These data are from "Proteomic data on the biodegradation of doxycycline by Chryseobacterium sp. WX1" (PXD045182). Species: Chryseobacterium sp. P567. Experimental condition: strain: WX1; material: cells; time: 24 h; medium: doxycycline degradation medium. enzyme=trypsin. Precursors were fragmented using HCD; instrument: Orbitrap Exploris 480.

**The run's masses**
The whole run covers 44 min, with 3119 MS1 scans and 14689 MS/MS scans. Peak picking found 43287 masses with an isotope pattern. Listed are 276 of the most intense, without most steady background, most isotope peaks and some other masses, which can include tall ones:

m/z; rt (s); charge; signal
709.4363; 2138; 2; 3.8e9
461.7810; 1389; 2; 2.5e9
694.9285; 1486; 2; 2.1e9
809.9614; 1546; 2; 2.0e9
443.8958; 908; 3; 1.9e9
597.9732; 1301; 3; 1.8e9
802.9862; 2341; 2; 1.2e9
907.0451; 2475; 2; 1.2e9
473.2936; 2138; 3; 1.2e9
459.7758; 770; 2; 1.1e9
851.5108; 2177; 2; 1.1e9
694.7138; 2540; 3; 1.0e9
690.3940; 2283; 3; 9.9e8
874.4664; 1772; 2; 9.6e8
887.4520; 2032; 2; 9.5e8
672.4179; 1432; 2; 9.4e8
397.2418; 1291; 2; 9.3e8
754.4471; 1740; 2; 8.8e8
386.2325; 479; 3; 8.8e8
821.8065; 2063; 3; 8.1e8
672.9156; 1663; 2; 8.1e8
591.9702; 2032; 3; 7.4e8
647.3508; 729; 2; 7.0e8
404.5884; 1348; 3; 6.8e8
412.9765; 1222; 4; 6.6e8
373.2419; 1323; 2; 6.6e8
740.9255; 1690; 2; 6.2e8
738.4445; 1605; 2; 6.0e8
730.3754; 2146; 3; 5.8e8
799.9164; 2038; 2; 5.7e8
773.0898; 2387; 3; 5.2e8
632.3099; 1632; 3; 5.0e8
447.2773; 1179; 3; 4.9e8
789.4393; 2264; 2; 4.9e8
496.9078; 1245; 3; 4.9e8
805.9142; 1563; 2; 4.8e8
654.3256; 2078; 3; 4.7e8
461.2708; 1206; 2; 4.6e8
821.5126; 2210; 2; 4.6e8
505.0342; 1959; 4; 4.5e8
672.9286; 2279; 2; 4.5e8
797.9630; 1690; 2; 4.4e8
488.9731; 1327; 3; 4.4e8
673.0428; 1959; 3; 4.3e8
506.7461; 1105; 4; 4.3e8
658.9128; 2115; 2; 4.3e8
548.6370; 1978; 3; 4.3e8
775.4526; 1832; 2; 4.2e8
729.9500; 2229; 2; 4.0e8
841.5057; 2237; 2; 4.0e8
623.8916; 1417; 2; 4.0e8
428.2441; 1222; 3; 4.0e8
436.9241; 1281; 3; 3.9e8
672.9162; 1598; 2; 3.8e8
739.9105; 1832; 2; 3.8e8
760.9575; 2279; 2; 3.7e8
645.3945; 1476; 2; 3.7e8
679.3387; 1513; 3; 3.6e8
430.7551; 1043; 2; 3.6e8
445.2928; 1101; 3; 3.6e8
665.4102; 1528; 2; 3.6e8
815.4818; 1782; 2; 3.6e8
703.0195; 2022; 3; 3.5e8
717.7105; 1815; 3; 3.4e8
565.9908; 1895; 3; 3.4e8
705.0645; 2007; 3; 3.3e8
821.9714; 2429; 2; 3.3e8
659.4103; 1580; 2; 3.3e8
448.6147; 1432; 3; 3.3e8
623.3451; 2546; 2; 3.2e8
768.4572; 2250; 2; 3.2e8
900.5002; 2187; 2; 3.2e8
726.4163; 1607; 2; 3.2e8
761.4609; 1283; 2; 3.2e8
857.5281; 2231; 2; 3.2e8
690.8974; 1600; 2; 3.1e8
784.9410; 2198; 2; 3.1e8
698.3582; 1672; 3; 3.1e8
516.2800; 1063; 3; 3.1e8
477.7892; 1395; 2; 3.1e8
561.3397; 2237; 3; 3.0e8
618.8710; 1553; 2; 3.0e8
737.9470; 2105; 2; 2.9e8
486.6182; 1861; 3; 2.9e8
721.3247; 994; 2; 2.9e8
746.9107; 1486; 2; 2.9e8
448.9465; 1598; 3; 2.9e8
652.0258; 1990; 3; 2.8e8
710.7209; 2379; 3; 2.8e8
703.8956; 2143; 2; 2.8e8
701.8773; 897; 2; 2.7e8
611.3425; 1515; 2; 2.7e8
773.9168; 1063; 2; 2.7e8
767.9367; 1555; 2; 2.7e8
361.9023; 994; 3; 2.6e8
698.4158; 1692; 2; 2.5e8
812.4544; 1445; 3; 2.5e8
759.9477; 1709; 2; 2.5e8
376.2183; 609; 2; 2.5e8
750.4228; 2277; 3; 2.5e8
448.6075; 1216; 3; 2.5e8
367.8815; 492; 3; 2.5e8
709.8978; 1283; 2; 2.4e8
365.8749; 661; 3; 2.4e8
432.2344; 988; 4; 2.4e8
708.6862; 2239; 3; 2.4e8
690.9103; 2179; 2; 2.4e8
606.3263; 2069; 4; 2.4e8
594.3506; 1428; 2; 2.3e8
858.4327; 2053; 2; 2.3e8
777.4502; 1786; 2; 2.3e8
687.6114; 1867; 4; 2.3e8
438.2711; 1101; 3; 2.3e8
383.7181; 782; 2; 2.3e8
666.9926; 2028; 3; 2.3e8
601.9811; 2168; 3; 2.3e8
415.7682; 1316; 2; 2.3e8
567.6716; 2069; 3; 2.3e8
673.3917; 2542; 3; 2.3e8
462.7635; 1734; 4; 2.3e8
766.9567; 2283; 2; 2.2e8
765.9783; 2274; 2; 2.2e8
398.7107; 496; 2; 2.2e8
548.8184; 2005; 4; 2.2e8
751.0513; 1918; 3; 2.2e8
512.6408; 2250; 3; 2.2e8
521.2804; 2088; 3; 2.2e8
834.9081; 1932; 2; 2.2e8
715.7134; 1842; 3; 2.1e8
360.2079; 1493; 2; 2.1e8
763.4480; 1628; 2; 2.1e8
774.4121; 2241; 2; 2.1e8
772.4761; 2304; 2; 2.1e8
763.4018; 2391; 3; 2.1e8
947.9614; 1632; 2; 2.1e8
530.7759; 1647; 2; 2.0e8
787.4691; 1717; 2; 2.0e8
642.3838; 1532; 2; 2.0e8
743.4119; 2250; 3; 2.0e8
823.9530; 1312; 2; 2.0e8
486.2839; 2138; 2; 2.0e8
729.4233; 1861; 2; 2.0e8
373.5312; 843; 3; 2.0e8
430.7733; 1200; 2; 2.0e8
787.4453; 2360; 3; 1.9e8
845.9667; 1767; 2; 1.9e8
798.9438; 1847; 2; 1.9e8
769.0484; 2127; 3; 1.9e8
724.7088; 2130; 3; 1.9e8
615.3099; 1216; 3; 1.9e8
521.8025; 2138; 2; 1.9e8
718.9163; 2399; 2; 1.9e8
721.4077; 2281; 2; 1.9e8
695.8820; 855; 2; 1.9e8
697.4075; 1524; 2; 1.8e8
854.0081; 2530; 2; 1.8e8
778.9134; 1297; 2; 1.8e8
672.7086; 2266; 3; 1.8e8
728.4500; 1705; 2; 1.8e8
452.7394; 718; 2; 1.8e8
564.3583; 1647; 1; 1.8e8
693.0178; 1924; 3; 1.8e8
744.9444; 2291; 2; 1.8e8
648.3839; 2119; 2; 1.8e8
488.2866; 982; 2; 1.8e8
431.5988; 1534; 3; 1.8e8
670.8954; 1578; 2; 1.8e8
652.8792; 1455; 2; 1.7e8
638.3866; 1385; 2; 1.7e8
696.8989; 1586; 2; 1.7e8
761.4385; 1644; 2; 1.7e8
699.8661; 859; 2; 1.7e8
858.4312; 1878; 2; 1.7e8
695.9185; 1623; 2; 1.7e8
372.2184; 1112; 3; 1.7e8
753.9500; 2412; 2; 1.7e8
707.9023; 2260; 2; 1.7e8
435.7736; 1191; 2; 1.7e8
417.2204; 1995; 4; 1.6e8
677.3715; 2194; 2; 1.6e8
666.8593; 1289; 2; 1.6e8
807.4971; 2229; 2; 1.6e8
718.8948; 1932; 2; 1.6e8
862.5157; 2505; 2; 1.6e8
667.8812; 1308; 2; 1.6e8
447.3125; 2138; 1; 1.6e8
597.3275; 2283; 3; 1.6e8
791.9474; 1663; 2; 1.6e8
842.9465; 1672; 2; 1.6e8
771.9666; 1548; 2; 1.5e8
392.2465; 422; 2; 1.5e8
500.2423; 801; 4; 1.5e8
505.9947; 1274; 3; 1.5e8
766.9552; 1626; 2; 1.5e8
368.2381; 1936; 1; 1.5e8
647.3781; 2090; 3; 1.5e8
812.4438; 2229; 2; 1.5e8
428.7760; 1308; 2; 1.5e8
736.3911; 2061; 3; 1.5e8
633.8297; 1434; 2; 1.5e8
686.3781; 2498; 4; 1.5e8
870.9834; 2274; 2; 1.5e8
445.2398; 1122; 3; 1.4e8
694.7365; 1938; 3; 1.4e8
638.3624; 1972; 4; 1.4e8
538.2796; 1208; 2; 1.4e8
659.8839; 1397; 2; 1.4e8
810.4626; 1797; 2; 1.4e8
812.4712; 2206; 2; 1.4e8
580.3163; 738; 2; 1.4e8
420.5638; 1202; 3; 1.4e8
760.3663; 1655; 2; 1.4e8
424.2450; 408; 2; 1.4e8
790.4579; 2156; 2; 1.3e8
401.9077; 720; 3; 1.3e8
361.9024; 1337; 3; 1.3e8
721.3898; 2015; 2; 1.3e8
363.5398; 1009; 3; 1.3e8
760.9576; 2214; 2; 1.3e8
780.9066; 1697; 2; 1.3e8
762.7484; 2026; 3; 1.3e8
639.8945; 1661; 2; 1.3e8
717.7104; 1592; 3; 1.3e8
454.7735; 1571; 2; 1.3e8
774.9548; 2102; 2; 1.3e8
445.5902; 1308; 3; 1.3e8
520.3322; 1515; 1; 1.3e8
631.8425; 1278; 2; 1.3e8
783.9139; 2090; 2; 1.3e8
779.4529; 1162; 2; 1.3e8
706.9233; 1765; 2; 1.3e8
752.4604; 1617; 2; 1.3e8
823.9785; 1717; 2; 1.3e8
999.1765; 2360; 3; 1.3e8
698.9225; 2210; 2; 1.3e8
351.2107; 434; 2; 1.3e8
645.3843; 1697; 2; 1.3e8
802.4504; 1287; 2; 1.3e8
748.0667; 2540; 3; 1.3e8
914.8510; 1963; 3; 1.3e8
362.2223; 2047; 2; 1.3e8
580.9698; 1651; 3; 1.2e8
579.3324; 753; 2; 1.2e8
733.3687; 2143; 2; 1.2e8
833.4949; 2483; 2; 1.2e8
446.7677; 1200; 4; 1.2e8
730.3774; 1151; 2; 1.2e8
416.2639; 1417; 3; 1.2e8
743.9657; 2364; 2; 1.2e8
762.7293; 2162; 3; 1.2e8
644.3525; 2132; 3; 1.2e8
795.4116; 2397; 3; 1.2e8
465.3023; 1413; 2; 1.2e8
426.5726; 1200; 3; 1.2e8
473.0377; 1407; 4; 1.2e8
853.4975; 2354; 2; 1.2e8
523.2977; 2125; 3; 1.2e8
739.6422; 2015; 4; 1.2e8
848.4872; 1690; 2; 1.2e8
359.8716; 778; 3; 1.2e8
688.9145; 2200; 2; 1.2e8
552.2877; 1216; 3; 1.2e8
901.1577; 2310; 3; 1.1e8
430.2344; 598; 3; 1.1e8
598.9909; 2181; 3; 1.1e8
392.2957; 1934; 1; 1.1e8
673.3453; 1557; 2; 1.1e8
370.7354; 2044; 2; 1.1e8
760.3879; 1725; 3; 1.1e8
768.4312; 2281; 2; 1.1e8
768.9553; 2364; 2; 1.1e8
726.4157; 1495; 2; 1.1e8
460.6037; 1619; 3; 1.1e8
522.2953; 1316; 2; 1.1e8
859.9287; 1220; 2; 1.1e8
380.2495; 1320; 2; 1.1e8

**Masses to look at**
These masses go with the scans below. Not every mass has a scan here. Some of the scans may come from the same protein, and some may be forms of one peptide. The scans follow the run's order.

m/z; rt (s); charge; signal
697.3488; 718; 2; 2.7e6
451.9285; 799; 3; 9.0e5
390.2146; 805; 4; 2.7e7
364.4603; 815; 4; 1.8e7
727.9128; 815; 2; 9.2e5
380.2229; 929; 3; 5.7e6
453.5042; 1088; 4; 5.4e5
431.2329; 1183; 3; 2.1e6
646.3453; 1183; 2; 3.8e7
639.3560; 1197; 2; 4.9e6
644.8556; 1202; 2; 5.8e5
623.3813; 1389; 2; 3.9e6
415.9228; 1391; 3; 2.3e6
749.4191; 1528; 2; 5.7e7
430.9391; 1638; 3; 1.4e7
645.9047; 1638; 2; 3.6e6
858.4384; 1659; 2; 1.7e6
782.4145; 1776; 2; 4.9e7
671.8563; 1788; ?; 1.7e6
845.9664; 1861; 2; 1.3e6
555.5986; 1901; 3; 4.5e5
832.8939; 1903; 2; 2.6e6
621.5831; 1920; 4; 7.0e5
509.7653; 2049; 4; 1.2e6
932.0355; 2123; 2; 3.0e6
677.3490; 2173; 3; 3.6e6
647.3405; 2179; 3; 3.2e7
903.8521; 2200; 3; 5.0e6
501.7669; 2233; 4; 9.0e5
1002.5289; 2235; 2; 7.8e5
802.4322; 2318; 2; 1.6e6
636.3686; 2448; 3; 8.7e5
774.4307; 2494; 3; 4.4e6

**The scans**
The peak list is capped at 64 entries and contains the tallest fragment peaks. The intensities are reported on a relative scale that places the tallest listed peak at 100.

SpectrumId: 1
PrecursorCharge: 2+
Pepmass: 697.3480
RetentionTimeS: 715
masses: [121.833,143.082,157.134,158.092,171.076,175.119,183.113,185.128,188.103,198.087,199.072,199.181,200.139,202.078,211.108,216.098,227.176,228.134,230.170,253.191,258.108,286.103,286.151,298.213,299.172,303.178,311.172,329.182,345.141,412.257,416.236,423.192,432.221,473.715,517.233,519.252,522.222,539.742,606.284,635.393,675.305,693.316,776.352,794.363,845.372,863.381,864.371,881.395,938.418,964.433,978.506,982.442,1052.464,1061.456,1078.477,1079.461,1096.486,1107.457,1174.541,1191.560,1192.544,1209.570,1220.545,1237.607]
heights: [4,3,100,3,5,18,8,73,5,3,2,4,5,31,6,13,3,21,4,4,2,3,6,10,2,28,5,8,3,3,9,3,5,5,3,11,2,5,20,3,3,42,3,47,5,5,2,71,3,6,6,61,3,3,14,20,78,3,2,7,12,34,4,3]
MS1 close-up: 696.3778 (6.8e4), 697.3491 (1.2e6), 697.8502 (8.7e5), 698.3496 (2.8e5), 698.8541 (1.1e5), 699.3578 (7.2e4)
Top candidate: AILNTSTSSSEQR [almost certain]
What each peak is: y1 at 175.119, y2 at 303.178, y3 at 432.221, y4 at 519.252, y5 at 606.284, y6 at 693.316, y7 at 794.363, y8 at 881.395, y9 at 982.442, y10 at 1096.486, y11 at 1209.570, b2 at 185.128, b3 at 298.213, b4 at 412.257, y1-17 at 158.092, y2-17 at 286.151, y6-18 at 675.305, y7-18 at 776.352, y8-18 at 863.381, y8-17 at 864.371, y9-18 at 964.433, y10-18 at 1078.477, y10-17 at 1079.461, y10-18^2 at 539.742, y11-18 at 1191.560, y11-17 at 1192.544, a2 at 157.134, int NT-28 at 188.103, int NT-18 at 198.087, int IL-28 at 199.181, int LN-28 at 200.139, int NT at 216.098, int IL at 227.176, int LN at 228.134, int EQ at 258.108, int LNT-18 at 311.172, int LNT at 329.182, int SEQ at 345.141

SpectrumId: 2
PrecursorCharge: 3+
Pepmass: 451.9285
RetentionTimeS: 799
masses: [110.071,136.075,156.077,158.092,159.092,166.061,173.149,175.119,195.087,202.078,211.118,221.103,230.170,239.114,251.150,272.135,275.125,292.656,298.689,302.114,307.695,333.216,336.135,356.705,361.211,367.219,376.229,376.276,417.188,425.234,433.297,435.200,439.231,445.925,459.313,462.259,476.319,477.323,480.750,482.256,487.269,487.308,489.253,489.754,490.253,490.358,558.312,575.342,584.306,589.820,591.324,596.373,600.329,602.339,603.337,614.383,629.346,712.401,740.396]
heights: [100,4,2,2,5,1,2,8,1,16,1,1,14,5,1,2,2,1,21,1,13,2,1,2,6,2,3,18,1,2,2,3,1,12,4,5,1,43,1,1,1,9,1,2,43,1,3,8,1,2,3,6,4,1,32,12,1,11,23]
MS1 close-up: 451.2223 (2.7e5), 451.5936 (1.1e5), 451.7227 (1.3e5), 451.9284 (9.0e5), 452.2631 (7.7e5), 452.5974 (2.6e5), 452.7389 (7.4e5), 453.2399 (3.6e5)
Top candidate: [TMT6plex]-MEIHHTK[TMT6plex] [almost certain]
What each peak is: y1 at 376.276, y2 at 477.323, y3 at 614.383, y3^2 at 307.695, y4^2 at 376.229, y4^3 at 251.150, b1 at 361.211, b2 at 490.253, b3 at 603.337, b4 at 740.396, b5^2 at 439.231, b6^2 at 489.754, y2-18 at 459.313, y3-18 at 596.373, y3-18^2 at 298.689, y4-18^2 at 367.219, b6-18^2 at 480.750, a1 at 333.216, a2 at 462.259, a3 at 575.342, a4 at 712.401, precursor-18^3 at 445.925, int HT-28 at 211.118, int HT-18 at 221.103, int HT at 239.114, int HH at 275.125, imm. H at 110.071, cleaved tag at 230.170

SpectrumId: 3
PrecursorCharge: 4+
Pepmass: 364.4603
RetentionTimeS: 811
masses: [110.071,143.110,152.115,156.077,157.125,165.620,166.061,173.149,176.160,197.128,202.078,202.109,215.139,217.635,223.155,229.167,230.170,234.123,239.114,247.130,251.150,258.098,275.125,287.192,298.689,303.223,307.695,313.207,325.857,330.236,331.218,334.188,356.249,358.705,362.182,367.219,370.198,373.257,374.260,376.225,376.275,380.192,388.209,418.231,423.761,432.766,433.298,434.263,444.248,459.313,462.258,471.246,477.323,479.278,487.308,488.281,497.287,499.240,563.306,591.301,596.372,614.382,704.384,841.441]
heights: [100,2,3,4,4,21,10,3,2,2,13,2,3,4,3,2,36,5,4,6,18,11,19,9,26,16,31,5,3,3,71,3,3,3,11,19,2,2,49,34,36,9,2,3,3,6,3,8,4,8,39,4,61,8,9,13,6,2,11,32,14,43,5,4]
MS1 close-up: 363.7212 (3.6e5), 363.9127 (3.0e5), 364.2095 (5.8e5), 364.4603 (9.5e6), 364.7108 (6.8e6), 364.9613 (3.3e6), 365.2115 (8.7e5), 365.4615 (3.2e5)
Relative to scan 2, the neutral mass is about 101.05 Da heavier. The peaks in common include that scan's y1, y2, y3, y3^2, y4^2 and y4^3. Moved by the same mass: scan 2's b1 to 462.258 (b2 here), b2 to 591.301 (b3 here), b3 to 704.384 (b4 here), b4 to 841.441 (b5 here).
Top candidate: [TMT6plex]-TMEIHHTK[TMT6plex] [almost certain]
What each peak is: y1 at 376.275, y2 at 477.323, y3 at 614.382, y3^2 at 307.695, y4^2 at 376.225, y4^3 at 251.150, y5^2 at 432.766, y6^2 at 497.287, b1 at 331.218, b2 at 462.258, b3 at 591.301, b4 at 704.384, b5 at 841.441, y2-18 at 459.313, y3-18 at 596.372, y3-18^2 at 298.689, y4-18^2 at 367.219, y5-18^2 at 423.761, y6-18^2 at 488.281, b2-18 at 444.248, a1 at 303.223, a2 at 434.263, a3 at 563.306, int HT at 239.114, int HH-28 at 247.130, int HH at 275.125, int EIH-18 at 362.182, int EIH at 380.192, int IHH at 388.209, imm. H at 110.071, cleaved tag at 230.170

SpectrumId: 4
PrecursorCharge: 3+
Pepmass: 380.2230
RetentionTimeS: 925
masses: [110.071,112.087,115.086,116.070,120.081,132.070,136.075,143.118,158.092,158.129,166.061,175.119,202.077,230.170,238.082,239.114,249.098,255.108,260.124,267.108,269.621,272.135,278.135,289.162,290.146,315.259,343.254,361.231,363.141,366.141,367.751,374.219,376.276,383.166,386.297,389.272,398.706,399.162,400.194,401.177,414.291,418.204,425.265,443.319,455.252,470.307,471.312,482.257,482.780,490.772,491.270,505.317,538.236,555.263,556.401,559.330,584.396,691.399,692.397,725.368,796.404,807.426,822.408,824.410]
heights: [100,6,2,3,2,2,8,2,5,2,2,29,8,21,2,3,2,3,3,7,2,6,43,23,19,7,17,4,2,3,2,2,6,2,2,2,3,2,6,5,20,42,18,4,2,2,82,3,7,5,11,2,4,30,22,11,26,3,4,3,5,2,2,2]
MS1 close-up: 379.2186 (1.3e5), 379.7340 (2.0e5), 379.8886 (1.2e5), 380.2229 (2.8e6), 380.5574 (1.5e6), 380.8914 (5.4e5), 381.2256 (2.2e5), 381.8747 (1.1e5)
Top candidate: [TMT6plex]-LAGIHENR [almost certain]
What each peak is: y1 at 175.119, y2 at 289.162, y3 at 418.204, y4 at 555.263, y4^2 at 278.135, y6 at 725.368, y7 at 796.404, y7^2 at 398.706, b1 at 343.254, b2 at 414.291, b3 at 471.312, b4 at 584.396, b5^2 at 361.231, y1-17 at 158.092, y2-17 at 272.135, y3-18 at 400.194, y3-17 at 401.177, y4-17 at 538.236, y4-17^2 at 269.621, a1 at 315.259, a2 at 386.297, a3 at 443.319, a4 at 556.401, precursor-18^3 at 374.219, int HE-28 at 239.114, int HE-18 at 249.098, int HE at 267.108, imm. H at 110.071, imm. R-17 at 112.087, cleaved tag at 230.170

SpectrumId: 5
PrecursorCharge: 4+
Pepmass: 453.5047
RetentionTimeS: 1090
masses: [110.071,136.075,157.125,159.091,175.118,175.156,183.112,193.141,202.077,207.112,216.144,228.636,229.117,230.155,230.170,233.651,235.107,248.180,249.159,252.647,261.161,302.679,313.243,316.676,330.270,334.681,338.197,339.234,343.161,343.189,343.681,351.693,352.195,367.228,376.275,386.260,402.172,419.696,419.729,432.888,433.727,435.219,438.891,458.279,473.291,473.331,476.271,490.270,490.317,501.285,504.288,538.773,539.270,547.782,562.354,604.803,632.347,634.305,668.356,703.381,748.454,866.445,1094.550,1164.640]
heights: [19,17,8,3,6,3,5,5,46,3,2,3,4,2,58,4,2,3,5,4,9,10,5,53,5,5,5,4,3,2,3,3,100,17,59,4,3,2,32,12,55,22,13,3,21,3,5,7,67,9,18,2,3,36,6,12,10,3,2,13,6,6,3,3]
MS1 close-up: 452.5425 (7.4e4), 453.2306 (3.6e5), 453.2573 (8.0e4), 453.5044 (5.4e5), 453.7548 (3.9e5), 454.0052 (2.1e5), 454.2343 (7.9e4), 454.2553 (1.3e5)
Top candidate: [TMT6plex]-HHQAYIDNLNK[TMT6plex] [almost certain]
What each peak is: y1 at 376.275, y2 at 490.317, b1 at 367.228, b2 at 504.288, b2^2 at 252.647, b3 at 632.347, b3^2 at 316.676, b4 at 703.381, b4^2 at 352.195, b5 at 866.445, b5^2 at 433.727, b6^2 at 490.270, b7 at 1094.550, b7^2 at 547.782, b8^2 at 604.803, b4-18^2 at 343.189, b4-17^2 at 343.681, b7-18^2 at 538.773, b7-17^2 at 539.270, a1 at 339.234, int AY-28 at 207.112, int ID at 229.117, int AY at 235.107, int IDN at 343.161, imm. H at 110.071, imm. Y at 136.075, cleaved tag at 230.170

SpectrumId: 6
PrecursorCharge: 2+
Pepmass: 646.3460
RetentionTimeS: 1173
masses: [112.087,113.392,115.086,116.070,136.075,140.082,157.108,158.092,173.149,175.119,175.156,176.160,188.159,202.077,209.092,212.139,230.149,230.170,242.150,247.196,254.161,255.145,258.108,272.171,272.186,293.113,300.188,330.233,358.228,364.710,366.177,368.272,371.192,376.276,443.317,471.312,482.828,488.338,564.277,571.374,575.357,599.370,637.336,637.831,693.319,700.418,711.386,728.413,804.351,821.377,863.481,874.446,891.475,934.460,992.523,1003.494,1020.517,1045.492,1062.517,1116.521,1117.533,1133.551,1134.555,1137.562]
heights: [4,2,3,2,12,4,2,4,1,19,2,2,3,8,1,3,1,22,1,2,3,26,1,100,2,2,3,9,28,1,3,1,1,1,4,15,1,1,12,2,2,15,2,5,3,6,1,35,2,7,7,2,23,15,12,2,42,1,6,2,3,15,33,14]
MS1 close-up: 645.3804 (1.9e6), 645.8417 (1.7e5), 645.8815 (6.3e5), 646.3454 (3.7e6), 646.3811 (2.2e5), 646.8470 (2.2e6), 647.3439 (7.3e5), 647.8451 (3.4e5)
Top candidate: [TMT6plex]-QIQEYEPR [almost certain]
What each peak is: y1 at 175.119, y2 at 272.171, y4 at 564.277, y5 at 693.319, y6 at 821.377, y7 at 934.460, b1 at 358.228, b2 at 471.312, b3 at 599.370, b4 at 728.413, b5 at 891.475, b6 at 1020.517, y1-18 at 157.108, y1-17 at 158.092, y2-18 at 254.161, y2-17 at 255.145, y6-17 at 804.351, b4-17 at 711.386, b5-17 at 874.446, b6-17 at 1003.494, a1 at 330.233, a2 at 443.317, a3 at 571.374, a4 at 700.418, a5 at 863.481, a6 at 992.523, precursor-18^2 at 637.336, precursor-17^2 at 637.831, int IQ at 242.150, int QE at 258.108, int EY at 293.113, int IQE at 371.192, imm. R-17 at 112.087, imm. Y at 136.075, cleaved tag at 230.170

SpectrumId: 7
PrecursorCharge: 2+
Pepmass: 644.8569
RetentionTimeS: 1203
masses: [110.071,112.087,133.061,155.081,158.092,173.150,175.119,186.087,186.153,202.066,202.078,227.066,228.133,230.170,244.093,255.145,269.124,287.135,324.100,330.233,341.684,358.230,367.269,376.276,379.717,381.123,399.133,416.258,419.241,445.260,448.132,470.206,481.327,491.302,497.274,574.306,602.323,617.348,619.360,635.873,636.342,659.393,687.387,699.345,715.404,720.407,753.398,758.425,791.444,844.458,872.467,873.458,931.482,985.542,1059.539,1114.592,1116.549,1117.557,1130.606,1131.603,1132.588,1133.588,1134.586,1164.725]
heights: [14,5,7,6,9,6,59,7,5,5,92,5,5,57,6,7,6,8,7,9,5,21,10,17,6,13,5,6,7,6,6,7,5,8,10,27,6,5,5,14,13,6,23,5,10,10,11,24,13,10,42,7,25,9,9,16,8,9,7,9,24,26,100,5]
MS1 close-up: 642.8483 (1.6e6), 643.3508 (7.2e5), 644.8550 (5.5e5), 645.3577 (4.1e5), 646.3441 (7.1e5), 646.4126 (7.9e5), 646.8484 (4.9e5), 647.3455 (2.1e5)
Top candidate: [TMT6plex]-QSEIANIER [almost certain]
What each peak is: y1 at 175.119, y5 at 602.323, y6 at 715.404, y7 at 844.458, y8 at 931.482, b1 at 358.230, b2 at 445.260, b3 at 574.306, b4 at 687.387, b5 at 758.425, b6 at 872.467, b7 at 985.542, b8 at 1114.592, y1-17 at 158.092, y2-17 at 287.135, a1 at 330.233, a4 at 659.393, precursor-17^2 at 636.342, imm. R-17 at 112.087, cleaved tag at 230.170

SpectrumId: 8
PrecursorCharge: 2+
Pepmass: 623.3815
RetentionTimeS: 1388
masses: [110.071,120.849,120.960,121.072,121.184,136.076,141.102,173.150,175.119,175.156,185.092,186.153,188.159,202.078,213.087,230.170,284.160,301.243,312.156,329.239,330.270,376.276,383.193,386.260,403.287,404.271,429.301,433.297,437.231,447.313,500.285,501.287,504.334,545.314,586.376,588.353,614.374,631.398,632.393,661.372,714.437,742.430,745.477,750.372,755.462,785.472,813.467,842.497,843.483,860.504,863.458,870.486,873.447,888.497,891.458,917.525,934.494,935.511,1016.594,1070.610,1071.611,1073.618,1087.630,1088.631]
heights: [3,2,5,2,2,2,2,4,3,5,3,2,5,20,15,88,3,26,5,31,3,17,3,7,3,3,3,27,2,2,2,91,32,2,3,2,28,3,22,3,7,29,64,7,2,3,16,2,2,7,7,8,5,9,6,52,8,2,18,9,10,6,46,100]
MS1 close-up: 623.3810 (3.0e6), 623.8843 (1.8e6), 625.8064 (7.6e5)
Top candidate: [TMT6plex]-VGDLQAGK[TMT6plex] [almost certain]
What each peak is: y1 at 376.276, y2 at 433.297, y3 at 504.334, y4 at 632.393, y5 at 745.477, y6 at 860.504, y7 at 917.525, b1 at 329.239, b2 at 386.260, b3 at 501.287, b4 at 614.374, b5 at 742.430, b6 at 813.467, b7 at 870.486, y6-18 at 842.497, y6-17 at 843.483, a1 at 301.243, a4 at 586.376, a5 at 714.437, a6 at 785.472, cleaved tag at 230.170

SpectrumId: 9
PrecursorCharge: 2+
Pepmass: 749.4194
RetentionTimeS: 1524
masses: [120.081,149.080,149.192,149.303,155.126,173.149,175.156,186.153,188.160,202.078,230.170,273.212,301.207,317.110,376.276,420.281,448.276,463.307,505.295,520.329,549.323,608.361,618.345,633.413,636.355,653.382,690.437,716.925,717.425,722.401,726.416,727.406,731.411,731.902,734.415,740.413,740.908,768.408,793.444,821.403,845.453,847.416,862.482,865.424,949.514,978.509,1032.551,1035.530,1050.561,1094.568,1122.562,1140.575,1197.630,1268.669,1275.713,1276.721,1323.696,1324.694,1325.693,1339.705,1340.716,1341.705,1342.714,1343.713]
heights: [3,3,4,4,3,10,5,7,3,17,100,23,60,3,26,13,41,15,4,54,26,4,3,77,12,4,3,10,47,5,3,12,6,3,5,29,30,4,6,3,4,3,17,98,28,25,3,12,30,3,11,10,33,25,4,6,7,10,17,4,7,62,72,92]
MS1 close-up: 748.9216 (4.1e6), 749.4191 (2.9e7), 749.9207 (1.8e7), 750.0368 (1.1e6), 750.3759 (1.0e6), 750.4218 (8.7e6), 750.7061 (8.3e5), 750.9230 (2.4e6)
Top candidate: [TMT6plex]-AFTSNDIGSK[TMT6plex] [almost certain]
What each peak is: y1 at 376.276, y2 at 463.307, y3 at 520.329, y4 at 633.413, y6 at 862.482, y7 at 949.514, y8 at 1050.561, y9 at 1197.630, b1 at 301.207, b2 at 448.276, b3 at 549.323, b4 at 636.355, b6 at 865.424, b7 at 978.509, b8 at 1035.530, b9 at 1122.562, y5-17 at 731.411, y6-17 at 845.453, y8-18 at 1032.551, b4-18 at 618.345, b6-18 at 847.416, a1 at 273.212, a2 at 420.281, a4 at 608.361, a9 at 1094.568, precursor-18^2 at 740.413, precursor-17^2 at 740.908, int SND at 317.110, imm. F at 120.081, cleaved tag at 230.170

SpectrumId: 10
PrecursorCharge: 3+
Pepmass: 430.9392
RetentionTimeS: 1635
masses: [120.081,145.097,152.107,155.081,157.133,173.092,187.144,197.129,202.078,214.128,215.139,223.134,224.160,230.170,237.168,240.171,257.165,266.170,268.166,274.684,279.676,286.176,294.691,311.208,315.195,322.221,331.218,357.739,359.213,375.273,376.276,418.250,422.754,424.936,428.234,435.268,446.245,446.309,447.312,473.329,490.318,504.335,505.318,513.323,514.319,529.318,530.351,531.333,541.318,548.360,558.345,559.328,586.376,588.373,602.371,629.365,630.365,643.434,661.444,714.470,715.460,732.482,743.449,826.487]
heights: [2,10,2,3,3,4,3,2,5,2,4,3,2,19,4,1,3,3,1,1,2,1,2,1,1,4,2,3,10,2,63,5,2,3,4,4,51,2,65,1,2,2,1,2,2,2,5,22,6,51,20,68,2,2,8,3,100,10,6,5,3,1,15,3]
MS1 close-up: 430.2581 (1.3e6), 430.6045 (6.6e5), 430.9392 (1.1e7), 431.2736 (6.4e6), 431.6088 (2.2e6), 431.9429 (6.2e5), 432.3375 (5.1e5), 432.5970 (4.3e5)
Top candidate: [TMT6plex]-ESIALTAK[TMT6plex] [almost certain]
What each peak is: y1 at 376.276, y2 at 447.312, y2^2 at 224.160, y3 at 548.360, y3^2 at 274.684, y4 at 661.444, y5 at 732.482, b1 at 359.213, b2 at 446.245, b3 at 559.328, b4 at 630.365, b5 at 743.449, y3-18 at 530.351, y3-17^2 at 266.170, y4-18 at 643.434, y4-18^2 at 322.221, y5-18 at 714.470, y5-17 at 715.460, y5-18^2 at 357.739, b2-18 at 428.234, b3-18 at 541.318, b6-18 at 826.487, a1 at 331.218, a2 at 418.250, a3 at 531.333, a4 at 602.371, precursor-18^3 at 424.936, int TA-28 at 145.097, int TA-18 at 155.081, int TA at 173.092, int LT-28 at 187.144, int LT-18 at 197.129, int LT at 215.139, int ALT-18 at 268.166, int ALT at 286.176, cleaved tag at 230.170

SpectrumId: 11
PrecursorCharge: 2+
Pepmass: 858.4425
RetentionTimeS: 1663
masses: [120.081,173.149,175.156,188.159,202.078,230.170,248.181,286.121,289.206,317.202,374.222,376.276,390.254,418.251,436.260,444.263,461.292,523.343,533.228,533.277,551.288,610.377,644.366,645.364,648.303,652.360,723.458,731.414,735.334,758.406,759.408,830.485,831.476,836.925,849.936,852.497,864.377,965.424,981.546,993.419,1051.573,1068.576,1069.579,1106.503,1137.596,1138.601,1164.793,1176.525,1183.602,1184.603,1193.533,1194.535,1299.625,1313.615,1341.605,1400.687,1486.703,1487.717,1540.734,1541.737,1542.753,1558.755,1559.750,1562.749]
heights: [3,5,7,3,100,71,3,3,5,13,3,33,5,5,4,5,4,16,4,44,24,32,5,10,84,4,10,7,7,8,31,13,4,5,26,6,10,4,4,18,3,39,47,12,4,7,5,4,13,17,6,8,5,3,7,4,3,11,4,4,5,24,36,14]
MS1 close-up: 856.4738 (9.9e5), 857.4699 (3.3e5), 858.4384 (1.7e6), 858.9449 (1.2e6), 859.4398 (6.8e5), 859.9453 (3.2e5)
Top candidate: [TMT6plex]-STDN[Deamidated]SEEISFK[TMT6plex] [almost certain]
What each peak is: y1 at 376.276, y2 at 523.343, y3 at 610.377, y4 at 723.458, y5 at 852.497, y6 at 981.546, y7 at 1068.576, y8 at 1183.602, b1 at 317.202, b2 at 418.251, b3 at 533.277, b4 at 648.303, b5 at 735.334, b6 at 864.377, b7 at 993.419, b8 at 1106.503, b9 at 1193.533, a1 at 289.206, a2 at 390.254, a7 at 965.424, imm. F at 120.081, cleaved tag at 230.170, y7 iso1 at 1069.579, y8 iso1 at 1184.603

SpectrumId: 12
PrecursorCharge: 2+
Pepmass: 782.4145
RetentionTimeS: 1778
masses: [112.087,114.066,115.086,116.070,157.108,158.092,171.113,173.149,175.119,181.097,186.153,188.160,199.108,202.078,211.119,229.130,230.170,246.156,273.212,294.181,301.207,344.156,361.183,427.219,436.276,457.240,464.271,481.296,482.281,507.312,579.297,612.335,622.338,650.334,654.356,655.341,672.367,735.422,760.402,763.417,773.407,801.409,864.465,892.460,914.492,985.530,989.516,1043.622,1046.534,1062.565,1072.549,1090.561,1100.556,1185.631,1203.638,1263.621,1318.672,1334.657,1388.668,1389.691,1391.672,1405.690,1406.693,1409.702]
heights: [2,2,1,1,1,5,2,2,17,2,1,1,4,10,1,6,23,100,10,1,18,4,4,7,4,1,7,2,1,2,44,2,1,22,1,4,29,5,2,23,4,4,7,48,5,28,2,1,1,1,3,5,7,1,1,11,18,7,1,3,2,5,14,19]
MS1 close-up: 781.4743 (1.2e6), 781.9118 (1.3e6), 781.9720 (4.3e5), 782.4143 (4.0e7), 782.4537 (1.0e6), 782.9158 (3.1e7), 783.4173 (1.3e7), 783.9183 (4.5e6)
Top candidate: [TMT6plex]-AYDALEPTIDAR [almost certain]
What each peak is: y1 at 175.119, y2 at 246.156, y3 at 361.183, y6 at 672.367, y7 at 801.409, y8 at 914.492, y9 at 985.530, y10 at 1100.556, y11 at 1263.621, b1 at 301.207, b2 at 464.271, b3 at 579.297, b4 at 650.334, b5 at 763.417, b6 at 892.460, b7 at 989.516, b8 at 1090.561, b9 at 1203.638, b10 at 1318.672, y1-18 at 157.108, y1-17 at 158.092, y2-17 at 229.130, y3-17 at 344.156, y4-17 at 457.240, y6-18 at 654.356, y6-17 at 655.341, b8-18 at 1072.549, b9-18 at 1185.631, a1 at 273.212, a2 at 436.276, a4 at 622.338, a5 at 735.422, a6 at 864.465, a8 at 1062.565, precursor-18^2 at 773.407, int PT-28 at 171.113, int PT-18 at 181.097, int PT at 199.108, int PTID at 427.219, imm. R-17 at 112.087, cleaved tag at 230.170

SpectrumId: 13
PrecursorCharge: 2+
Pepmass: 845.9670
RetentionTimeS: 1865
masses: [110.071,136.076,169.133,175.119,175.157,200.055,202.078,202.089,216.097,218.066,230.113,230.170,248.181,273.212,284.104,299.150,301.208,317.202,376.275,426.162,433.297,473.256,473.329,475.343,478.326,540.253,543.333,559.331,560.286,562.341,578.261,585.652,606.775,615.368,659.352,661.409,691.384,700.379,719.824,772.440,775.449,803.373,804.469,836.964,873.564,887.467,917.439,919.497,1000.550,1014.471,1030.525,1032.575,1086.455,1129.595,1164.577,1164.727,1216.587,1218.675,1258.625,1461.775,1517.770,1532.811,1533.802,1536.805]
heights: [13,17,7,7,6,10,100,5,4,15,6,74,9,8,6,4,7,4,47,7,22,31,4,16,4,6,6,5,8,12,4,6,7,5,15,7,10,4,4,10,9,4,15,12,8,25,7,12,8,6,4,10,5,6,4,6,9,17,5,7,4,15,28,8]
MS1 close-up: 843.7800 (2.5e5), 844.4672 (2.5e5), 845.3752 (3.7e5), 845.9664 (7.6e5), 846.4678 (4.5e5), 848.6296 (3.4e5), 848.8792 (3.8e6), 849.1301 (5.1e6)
Top candidate: [TMT6plex]-AGDSVIDIEEGK[TMT6plex] [almost certain]
What each peak is: y1 at 376.275, y2 at 433.297, y3 at 562.341, y4 at 691.384, y5 at 804.469, y6 at 919.497, y7 at 1032.575, y9 at 1218.675, b1 at 301.208, b3 at 473.256, b4 at 560.286, b5 at 659.352, b6 at 772.440, b7 at 887.467, b8 at 1000.550, b9 at 1129.595, b10 at 1258.625, a1 at 273.212, precursor-18^2 at 836.964, cleaved tag at 230.170

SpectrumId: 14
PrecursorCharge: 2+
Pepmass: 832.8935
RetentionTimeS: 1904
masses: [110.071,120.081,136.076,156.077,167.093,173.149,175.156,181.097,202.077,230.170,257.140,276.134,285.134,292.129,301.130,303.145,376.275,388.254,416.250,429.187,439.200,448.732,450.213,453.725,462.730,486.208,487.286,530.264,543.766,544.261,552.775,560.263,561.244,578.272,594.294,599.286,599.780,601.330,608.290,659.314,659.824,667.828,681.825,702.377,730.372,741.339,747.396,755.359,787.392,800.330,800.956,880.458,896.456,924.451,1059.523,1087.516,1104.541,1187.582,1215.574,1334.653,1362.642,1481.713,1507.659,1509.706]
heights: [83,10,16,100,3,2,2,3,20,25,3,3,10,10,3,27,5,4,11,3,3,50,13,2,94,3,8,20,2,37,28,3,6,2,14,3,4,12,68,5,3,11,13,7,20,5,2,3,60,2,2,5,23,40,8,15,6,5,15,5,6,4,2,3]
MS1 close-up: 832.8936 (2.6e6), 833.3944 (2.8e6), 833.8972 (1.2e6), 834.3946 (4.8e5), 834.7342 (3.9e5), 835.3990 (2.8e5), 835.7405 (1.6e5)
Top candidate: [TMT6plex]-WANEGHYQFFH [almost certain]
What each peak is: y1 at 156.077, y2 at 303.145, y3 at 450.213, y4 at 578.272, y5 at 741.339, b1 at 416.250, b2 at 487.286, b3 at 601.330, b4 at 730.372, b5 at 787.392, b6 at 924.451, b6^2 at 462.730, b7 at 1087.516, b7^2 at 544.261, b8 at 1215.574, b8^2 at 608.290, b9 at 1362.642, b9^2 at 681.825, b10 at 1509.706, b10^2 at 755.359, y2-18 at 285.134, y4-18 at 560.263, y4-17 at 561.244, b6-18^2 at 453.725, b8-18^2 at 599.286, b8-17^2 at 599.780, a1 at 388.254, a4 at 702.377, a6 at 896.456, a7 at 1059.523, a8 at 1187.582, a9 at 1334.653, a10 at 1481.713, int QF at 276.134, int YQ at 292.129, int HY at 301.130, int HYQ at 429.187, int YQF at 439.200, int GHYQ at 486.208, imm. H at 110.071, imm. F at 120.081, imm. Y at 136.076, cleaved tag at 230.170

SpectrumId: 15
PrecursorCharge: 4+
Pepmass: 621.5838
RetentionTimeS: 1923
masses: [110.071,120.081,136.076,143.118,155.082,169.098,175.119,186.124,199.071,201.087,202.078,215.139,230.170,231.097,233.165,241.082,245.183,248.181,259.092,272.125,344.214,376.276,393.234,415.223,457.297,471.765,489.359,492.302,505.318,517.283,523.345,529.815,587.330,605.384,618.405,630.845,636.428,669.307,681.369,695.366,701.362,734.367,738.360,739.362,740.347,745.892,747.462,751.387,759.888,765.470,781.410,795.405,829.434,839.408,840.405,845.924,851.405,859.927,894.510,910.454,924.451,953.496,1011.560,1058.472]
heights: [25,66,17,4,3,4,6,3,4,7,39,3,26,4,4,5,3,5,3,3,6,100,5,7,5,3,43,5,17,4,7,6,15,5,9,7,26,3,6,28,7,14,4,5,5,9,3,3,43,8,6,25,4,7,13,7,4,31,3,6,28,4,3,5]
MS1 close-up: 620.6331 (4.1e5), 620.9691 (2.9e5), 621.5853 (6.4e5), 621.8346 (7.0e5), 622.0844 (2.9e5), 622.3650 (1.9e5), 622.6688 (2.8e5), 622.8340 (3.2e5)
Top candidate: [TMT6plex]-NIEDK[TMT6plex]DSEEAQ[Deamidated]EFIK[TMT6plex] [almost certain]
What each peak is: y1 at 376.276, y2 at 489.359, y2^2 at 245.183, y3 at 636.428, y4 at 765.470, y5 at 894.510, b1 at 344.214, b2 at 457.297, b4 at 701.362, b5^2 at 529.815, b6^2 at 587.330, b7^2 at 630.845, b8^2 at 695.366, b9^2 at 759.888, b10^2 at 795.405, b11^2 at 859.927, b12^2 at 924.451, y4-18 at 747.462, int EA at 201.087, int EE-28 at 231.097, int EE-18 at 241.082, int EE at 259.092, imm. F at 120.081, cleaved tag at 230.170

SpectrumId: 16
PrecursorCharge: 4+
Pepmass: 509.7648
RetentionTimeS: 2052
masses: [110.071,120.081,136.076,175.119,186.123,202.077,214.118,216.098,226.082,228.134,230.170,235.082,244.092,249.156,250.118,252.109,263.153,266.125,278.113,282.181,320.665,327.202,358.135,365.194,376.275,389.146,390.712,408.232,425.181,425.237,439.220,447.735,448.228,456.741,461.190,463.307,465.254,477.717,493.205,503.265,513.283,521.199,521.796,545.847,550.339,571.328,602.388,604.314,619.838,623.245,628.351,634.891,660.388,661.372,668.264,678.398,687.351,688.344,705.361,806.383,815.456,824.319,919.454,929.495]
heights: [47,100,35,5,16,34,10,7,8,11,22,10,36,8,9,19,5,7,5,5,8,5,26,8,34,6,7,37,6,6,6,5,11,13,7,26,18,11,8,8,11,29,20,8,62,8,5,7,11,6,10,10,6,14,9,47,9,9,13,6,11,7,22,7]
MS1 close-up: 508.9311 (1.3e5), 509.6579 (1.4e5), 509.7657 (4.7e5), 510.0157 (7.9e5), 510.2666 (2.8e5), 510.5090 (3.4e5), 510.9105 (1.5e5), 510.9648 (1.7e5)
Top candidate: NENYFLNVLNHQSSK[TMT6plex] [almost certain]
What each peak is: y1 at 376.275, y2 at 463.307, y3 at 550.339, y4 at 678.398, y5 at 815.456, y5^2 at 408.232, y6 at 929.495, y6^2 at 465.254, y7^2 at 521.796, y8^2 at 571.328, y9^2 at 628.351, b2 at 244.092, b3 at 358.135, b4 at 521.199, b5 at 668.264, y4-18 at 660.388, y4-17 at 661.372, y6-17^2 at 456.741, y7-17^2 at 513.283, y9-17^2 at 619.838, b2-18 at 226.082, a2 at 216.098, a4 at 493.205, int NV-28 at 186.123, int NV at 214.118, int LN at 228.134, int NY-28 at 250.118, int NH at 252.109, int HQ at 266.125, int NY at 278.113, int LNV at 327.202, int LNH at 365.194, int NYF at 425.181, imm. H at 110.071, imm. F at 120.081, imm. Y at 136.076, cleaved tag at 230.170

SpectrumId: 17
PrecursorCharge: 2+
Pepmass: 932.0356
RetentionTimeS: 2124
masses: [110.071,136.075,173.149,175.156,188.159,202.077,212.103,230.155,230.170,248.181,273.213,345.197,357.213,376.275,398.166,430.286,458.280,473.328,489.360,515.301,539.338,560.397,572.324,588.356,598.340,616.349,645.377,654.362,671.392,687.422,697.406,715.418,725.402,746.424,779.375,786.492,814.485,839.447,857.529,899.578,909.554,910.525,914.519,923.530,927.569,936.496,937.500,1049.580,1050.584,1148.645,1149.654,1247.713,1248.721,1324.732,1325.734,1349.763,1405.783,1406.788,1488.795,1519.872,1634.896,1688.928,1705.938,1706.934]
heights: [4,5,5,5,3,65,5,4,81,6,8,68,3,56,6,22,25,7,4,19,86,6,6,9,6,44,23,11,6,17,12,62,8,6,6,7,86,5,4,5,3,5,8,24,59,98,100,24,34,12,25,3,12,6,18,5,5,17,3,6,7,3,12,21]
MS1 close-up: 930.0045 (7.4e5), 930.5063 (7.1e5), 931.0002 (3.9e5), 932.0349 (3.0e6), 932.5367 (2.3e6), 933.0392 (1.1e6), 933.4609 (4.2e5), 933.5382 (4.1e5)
Top candidate: [TMT6plex]-DIGTVVLPNADYK[TMT6plex] [almost certain]
What each peak is: y1 at 376.275, y2 at 539.338, y3 at 654.362, y4 at 725.402, y5 at 839.447, y6 at 936.496, y7 at 1049.580, y8 at 1148.645, y9 at 1247.713, y11 at 1405.783, b1 at 345.197, b2 at 458.280, b3 at 515.301, b4 at 616.349, b5 at 715.418, b6 at 814.485, b7 at 927.569, b11 at 1324.732, b4-18 at 598.340, b5-18 at 697.406, b7-18 at 909.554, a2 at 430.286, a4 at 588.356, a5 at 687.422, a6 at 786.492, a7 at 899.578, int PN at 212.103, int GTVV at 357.213, int PNAD at 398.166, imm. Y at 136.075, cleaved tag at 230.170, y6 iso1 at 937.500

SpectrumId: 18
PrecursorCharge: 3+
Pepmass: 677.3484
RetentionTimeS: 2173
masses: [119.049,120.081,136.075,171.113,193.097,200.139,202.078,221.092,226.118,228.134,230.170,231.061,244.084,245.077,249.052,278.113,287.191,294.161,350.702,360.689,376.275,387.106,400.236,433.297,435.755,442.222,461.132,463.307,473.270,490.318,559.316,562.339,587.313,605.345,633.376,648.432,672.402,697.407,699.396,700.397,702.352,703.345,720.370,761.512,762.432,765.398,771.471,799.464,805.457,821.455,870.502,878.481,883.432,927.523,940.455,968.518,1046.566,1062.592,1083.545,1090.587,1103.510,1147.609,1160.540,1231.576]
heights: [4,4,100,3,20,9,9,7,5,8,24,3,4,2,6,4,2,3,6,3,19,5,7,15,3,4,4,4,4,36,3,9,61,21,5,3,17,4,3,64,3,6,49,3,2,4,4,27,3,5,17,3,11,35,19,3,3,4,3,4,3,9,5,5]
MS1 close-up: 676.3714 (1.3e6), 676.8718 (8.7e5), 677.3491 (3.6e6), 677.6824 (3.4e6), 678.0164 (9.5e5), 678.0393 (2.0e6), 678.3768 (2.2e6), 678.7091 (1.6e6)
Top candidate: [TMT6plex]-GWNIVAGYGYN[Deamidated]DNK[TMT6plex] [almost certain]
What each peak is: y1 at 376.275, y2 at 490.318, y3 at 605.345, y4 at 720.370, y4^2 at 360.689, y5 at 883.432, y5^2 at 442.222, y6 at 940.455, y7 at 1103.510, y8 at 1160.540, y9 at 1231.576, b1 at 287.191, b2 at 473.270, b3 at 587.313, b4 at 700.397, b5 at 799.464, b6 at 870.502, b7 at 927.523, b8 at 1090.587, b9 at 1147.609, y4-17 at 703.345, a3 at 559.316, a4 at 672.402, a5 at 771.471, a8 at 1062.592, int VA at 171.113, int GY-28 at 193.097, int NI-28 at 200.139, int GY at 221.092, int NI at 228.134, int N[Deamidated]D at 231.061, int GYG at 278.113, imm. Y at 136.075, cleaved tag at 230.170

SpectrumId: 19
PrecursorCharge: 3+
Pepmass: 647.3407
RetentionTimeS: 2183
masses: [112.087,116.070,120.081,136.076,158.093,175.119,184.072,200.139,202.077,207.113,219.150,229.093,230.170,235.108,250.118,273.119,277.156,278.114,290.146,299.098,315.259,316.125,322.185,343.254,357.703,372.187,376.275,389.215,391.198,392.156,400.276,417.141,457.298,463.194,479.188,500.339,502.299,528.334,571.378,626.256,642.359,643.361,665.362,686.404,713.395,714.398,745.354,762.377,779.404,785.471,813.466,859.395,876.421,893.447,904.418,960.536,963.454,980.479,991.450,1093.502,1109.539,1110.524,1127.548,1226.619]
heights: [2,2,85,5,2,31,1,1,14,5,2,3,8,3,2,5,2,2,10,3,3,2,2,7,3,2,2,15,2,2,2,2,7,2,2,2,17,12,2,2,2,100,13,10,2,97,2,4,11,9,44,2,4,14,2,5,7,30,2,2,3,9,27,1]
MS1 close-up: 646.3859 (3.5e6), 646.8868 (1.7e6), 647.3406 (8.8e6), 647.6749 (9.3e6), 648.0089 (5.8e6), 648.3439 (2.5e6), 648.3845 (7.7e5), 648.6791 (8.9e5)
Top candidate: [TMT6plex]-IGGADAVFSNNYLVDR [almost certain]
What each peak is: y1 at 175.119, y2 at 290.146, y3 at 389.215, y4 at 502.299, y5 at 665.362, y6 at 779.404, y7 at 893.447, y8 at 980.479, y9 at 1127.548, y10 at 1226.619, b1 at 343.254, b2 at 400.276, b3 at 457.298, b4 at 528.334, b5 at 643.361, b6 at 714.398, b7 at 813.466, b8 at 960.536, y1-17 at 158.093, y2-17 at 273.119, y3-17 at 372.187, y6-17 at 762.377, y7-17 at 876.421, y8-17 at 963.454, y9-18 at 1109.539, y9-17 at 1110.524, a1 at 315.259, a4 at 500.339, a6 at 686.404, a7 at 785.471, int FS-28 at 207.113, int NN at 229.093, int FS at 235.108, int NY-28 at 250.118, int YL at 277.156, int NY at 278.114, int SNN at 316.125, int NYL at 391.198, int NNY at 392.156, int FSNN at 463.194, int SNNY at 479.188, imm. R-17 at 112.087, imm. F at 120.081, imm. Y at 136.076, cleaved tag at 230.170

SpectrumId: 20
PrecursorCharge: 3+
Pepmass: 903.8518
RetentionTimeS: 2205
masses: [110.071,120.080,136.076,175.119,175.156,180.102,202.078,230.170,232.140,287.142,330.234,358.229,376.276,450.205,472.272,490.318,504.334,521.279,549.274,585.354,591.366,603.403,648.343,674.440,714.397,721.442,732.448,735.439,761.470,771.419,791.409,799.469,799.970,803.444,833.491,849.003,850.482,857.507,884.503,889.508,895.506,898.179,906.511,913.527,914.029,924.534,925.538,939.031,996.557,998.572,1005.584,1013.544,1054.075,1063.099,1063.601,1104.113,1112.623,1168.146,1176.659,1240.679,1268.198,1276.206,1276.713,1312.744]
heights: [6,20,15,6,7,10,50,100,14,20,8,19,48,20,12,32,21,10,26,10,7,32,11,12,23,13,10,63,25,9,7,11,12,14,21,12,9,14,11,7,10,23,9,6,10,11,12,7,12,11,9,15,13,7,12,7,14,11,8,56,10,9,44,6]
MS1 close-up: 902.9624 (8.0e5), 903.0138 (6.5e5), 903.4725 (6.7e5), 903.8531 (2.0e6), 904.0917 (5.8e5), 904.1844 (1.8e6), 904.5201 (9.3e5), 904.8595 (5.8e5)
Top candidate: [TMT6plex]-QNLEGIEVK[TMT6plex]PFYTEVQK[TMT6plex] [almost certain]
What each peak is: y1 at 376.276, y2 at 504.334, y3 at 603.403, y4 at 732.448, y5 at 833.491, y6 at 996.557, y8 at 1240.679, y9^2 at 799.469, y10^2 at 849.003, y11^2 at 913.527, y13^2 at 998.572, y14^2 at 1063.099, y16^2 at 1176.659, b1 at 358.229, b2 at 472.272, b3 at 585.354, b4 at 714.397, b5 at 771.419, b6 at 884.503, b7 at 1013.544, b8 at 1112.623, b9^2 at 735.439, b11^2 at 857.507, b12^2 at 939.031, b14^2 at 1054.075, y16-17^2 at 1168.146, a1 at 330.234, precursor-17^3 at 898.179, imm. F at 120.080, imm. Y at 136.076, cleaved tag at 230.170, y9^2 iso1 at 799.970, y11^2 iso1 at 914.029, y14^2 iso1 at 1063.601

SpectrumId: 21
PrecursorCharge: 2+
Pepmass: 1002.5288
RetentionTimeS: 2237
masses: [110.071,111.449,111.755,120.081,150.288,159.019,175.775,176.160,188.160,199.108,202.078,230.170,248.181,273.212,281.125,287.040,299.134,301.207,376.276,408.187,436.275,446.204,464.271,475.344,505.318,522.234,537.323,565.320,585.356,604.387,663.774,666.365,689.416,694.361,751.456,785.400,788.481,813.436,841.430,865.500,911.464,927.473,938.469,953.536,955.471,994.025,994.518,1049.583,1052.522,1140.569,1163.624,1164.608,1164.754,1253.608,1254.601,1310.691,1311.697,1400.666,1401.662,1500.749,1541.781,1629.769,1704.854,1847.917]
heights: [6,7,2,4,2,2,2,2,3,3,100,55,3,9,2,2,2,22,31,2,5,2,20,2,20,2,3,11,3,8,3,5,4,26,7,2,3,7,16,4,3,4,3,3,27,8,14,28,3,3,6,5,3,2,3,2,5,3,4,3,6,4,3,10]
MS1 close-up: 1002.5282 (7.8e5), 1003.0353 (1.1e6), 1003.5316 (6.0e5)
Top candidate: [TMT6plex]-AYTEFNPSNFVEK[TMT6plex] [almost certain]
What each peak is: y1 at 376.276, y2 at 505.318, y3 at 604.387, y4 at 751.456, y5 at 865.500, y7 at 1049.583, y8 at 1163.624, y9 at 1310.691, b1 at 301.207, b2 at 464.271, b3 at 565.320, b4 at 694.361, b5 at 841.430, b6 at 955.471, b7 at 1052.522, b9 at 1253.608, b10 at 1400.666, a1 at 273.212, a2 at 436.275, a3 at 537.323, a4 at 666.365, a5 at 813.436, a6 at 927.473, int NPS-18 at 281.125, int NPS at 299.134, int FNPS at 446.204, imm. F at 120.081, cleaved tag at 230.170, b9 iso1 at 1254.601, b10 iso1 at 1401.662

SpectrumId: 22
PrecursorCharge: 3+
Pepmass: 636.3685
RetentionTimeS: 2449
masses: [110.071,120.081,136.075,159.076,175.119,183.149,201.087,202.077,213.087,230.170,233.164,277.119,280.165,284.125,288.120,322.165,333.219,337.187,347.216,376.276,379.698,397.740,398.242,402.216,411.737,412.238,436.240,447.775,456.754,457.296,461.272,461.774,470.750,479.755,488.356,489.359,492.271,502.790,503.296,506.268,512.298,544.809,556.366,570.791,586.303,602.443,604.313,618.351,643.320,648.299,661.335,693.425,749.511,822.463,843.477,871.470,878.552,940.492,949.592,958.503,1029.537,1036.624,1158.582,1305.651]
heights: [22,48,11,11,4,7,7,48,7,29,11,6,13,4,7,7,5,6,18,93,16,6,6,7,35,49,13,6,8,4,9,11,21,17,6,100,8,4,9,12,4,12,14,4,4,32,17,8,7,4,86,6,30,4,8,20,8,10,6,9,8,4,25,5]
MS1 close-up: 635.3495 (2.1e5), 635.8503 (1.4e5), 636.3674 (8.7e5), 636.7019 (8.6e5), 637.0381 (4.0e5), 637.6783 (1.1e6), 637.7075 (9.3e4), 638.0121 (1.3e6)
Top candidate: [TMT6plex]-GDTTGPLSAEFILK[TMT6plex] [almost certain]
What each peak is: y1 at 376.276, y2 at 489.359, y3 at 602.443, y4 at 749.511, y5 at 878.552, y6 at 949.592, y7 at 1036.624, b2 at 402.216, b4 at 604.313, b5 at 661.335, b7 at 871.470, b8 at 958.503, b9 at 1029.537, b10 at 1158.582, b11 at 1305.651, b4-18 at 586.303, b5-18 at 643.320, b8-18 at 940.492, a7 at 843.477, int TG at 159.076, int AE at 201.087, int EF at 277.119, int SAE at 288.120, imm. F at 120.081, cleaved tag at 230.170

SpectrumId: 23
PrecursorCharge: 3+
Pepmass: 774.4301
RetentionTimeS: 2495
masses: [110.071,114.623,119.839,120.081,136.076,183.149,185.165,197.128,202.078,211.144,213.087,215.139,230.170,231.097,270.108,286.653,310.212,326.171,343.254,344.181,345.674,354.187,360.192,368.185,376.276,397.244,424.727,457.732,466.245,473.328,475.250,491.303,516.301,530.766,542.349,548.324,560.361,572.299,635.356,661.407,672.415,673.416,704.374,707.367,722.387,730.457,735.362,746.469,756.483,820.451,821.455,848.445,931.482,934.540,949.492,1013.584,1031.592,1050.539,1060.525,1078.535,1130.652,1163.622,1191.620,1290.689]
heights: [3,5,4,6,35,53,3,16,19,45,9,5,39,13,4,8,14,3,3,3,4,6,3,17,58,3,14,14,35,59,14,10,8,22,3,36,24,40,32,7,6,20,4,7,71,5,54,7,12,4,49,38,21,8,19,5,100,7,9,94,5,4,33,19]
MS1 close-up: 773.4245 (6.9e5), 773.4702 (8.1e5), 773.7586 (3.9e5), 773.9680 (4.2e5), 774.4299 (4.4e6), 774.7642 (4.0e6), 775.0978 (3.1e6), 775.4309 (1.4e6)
Top candidate: [TMT6plex]-NNNYLTEIVPIVSSGDK[TMT6plex] [almost certain]
What each peak is: y1 at 376.276, y2 at 491.303, y3 at 548.324, y4 at 635.356, y5 at 722.387, y6 at 821.455, y7 at 934.540, y8 at 1031.592, y8^2 at 516.301, y9 at 1130.652, b3 at 572.299, b4 at 735.362, b5 at 848.445, b6 at 949.492, b7 at 1078.535, b8 at 1191.620, b9 at 1290.689, y5-18 at 704.374, y8-18 at 1013.584, b6-18 at 931.482, b7-18 at 1060.525, a4 at 707.367, a5 at 820.451, a7 at 1050.539, a8 at 1163.622, int PI-28 at 183.149, int VP at 197.128, int PI at 211.144, int TE-18 at 213.087, int LT at 215.139, int TE at 231.097, int IVP at 310.212, int LTE-18 at 326.171, int LTE at 344.181, int PIVS at 397.244, imm. Y at 136.076, cleaved tag at 230.170

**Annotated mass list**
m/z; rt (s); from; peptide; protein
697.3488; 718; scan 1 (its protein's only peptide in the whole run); AILNTSTSSSEQR; T9SS C-terminal target domain-containing protein (A0A411DTV6) (rests on one peptide)
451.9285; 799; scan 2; [TMT6plex]-MEIHHTK[TMT6plex]; Superoxide dismutase (A0A411DRE6)
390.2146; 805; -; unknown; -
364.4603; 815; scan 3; [TMT6plex]-TMEIHHTK[TMT6plex]; Superoxide dismutase (A0A411DRE6)
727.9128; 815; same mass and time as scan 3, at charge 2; [TMT6plex]-TMEIHHTK[TMT6plex]; Superoxide dismutase (A0A411DRE6)
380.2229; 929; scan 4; [TMT6plex]-LAGIHENR; S9 family peptidase (A0A411DME2)
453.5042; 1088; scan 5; [TMT6plex]-HHQAYIDNLNK[TMT6plex]; Superoxide dismutase (A0A411DRE6)
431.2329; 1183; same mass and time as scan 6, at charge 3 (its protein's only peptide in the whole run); [TMT6plex]-QIQEYEPR; IraD/Gp25-like domain-containing protein (A0A1Z3W0Q5) (rests on one peptide)
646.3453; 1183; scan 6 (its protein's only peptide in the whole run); [TMT6plex]-QIQEYEPR; IraD/Gp25-like domain-containing protein (A0A1Z3W0Q5) (rests on one peptide)
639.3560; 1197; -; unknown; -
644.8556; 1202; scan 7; [TMT6plex]-QSEIANIER; TonB-dependent receptor (A0A411DKR3)
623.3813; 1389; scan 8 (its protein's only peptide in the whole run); [TMT6plex]-VGDLQAGK[TMT6plex]; Cation/H(+) antiporter (A0A411DUA2) (rests on one peptide)
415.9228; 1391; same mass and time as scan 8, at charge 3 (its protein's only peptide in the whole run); [TMT6plex]-VGDLQAGK[TMT6plex]; Cation/H(+) antiporter (A0A411DUA2) (rests on one peptide)
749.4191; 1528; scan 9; [TMT6plex]-AFTSNDIGSK[TMT6plex]; TonB-dependent receptor (A0A411DKR3)
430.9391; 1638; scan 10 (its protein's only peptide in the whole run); [TMT6plex]-ESIALTAK[TMT6plex]; Hydrolase Nlp/P60 (A0A1Z3W519) (rests on one peptide)
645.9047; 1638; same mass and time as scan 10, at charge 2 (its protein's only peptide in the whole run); [TMT6plex]-ESIALTAK[TMT6plex]; Hydrolase Nlp/P60 (A0A1Z3W519) (rests on one peptide)
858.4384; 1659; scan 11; [TMT6plex]-STDN[Deamidated]SEEISFK[TMT6plex]; Methylmalonyl-CoA mutase (A0A411DI95)
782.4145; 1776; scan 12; [TMT6plex]-AYDALEPTIDAR; Superoxide dismutase (A0A411DRE6)
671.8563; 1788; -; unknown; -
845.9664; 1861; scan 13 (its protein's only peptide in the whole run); [TMT6plex]-AGDSVIDIEEGK[TMT6plex]; HAD family hydrolase (A0AAD1DW82) (rests on one peptide)
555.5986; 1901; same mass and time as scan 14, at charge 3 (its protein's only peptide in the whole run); [TMT6plex]-WANEGHYQFFH; HAD-IB family hydrolase (A0A1Z3VXB7) (rests on one peptide)
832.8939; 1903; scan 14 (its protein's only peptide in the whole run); [TMT6plex]-WANEGHYQFFH; HAD-IB family hydrolase (A0A1Z3VXB7) (rests on one peptide)
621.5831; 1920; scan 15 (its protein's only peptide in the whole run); [TMT6plex]-NIEDK[TMT6plex]DSEEAQ[Deamidated]EFIK[TMT6plex]; HTH-type transcriptional regulator (A0A411DMC5) (rests on one peptide)
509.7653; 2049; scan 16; NENYFLNVLNHQSSK[TMT6plex]; S9 family peptidase (A0A411DME2)
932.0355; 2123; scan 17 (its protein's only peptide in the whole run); [TMT6plex]-DIGTVVLPNADYK[TMT6plex]; cmk (rests on one peptide)
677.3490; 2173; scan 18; [TMT6plex]-GWNIVAGYGYN[Deamidated]DNK[TMT6plex]; TonB-dependent receptor (A0A411DKR3)
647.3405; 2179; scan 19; [TMT6plex]-IGGADAVFSNNYLVDR; Methylmalonyl-CoA mutase (A0A411DI95)
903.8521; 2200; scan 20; [TMT6plex]-QNLEGIEVK[TMT6plex]PFYTEVQK[TMT6plex]; Methylmalonyl-CoA mutase (A0A411DI95)
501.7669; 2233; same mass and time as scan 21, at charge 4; [TMT6plex]-AYTEFNPSNFVEK[TMT6plex]; S9 family peptidase (A0A411DME2)
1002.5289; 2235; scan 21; [TMT6plex]-AYTEFNPSNFVEK[TMT6plex]; S9 family peptidase (A0A411DME2)
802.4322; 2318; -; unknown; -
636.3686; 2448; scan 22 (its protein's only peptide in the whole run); [TMT6plex]-GDTTGPLSAEFILK[TMT6plex]; cphA (rests on one peptide)
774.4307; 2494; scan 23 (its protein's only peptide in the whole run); [TMT6plex]-NNNYLTEIVPIVSSGDK[TMT6plex]; Hydroxymethylbilane synthase (A0AAD1DW48) (rests on one peptide)

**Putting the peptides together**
- Scans 2, 3, 5 and 12: 4 peptides of Superoxide dismutase (EU348_17635, A0A411DRE6, Chryseobacterium indologenes). These scans cover residues 11-41 of its 198 residues.
- Scans 4, 16 and 21: 3 peptides of S9 family peptidase (EU348_10170, A0A411DME2, Chryseobacterium indologenes). These scans cover residues 61-75, 536-543 and 584-596 of its 664 residues.
- Scans 7, 9 and 18: 3 peptides of TonB-dependent receptor (EU348_07110, A0A411DKR3, Chryseobacterium indologenes). These scans cover residues 123-131, 272-281 and 593-606 of its 716 residues.
- Scans 11, 19 and 20: 3 peptides of Methylmalonyl-CoA mutase (EU348_02570, A0A411DI95, Chryseobacterium indologenes). These scans cover residues 30-46 and 248-274 of its 387 residues.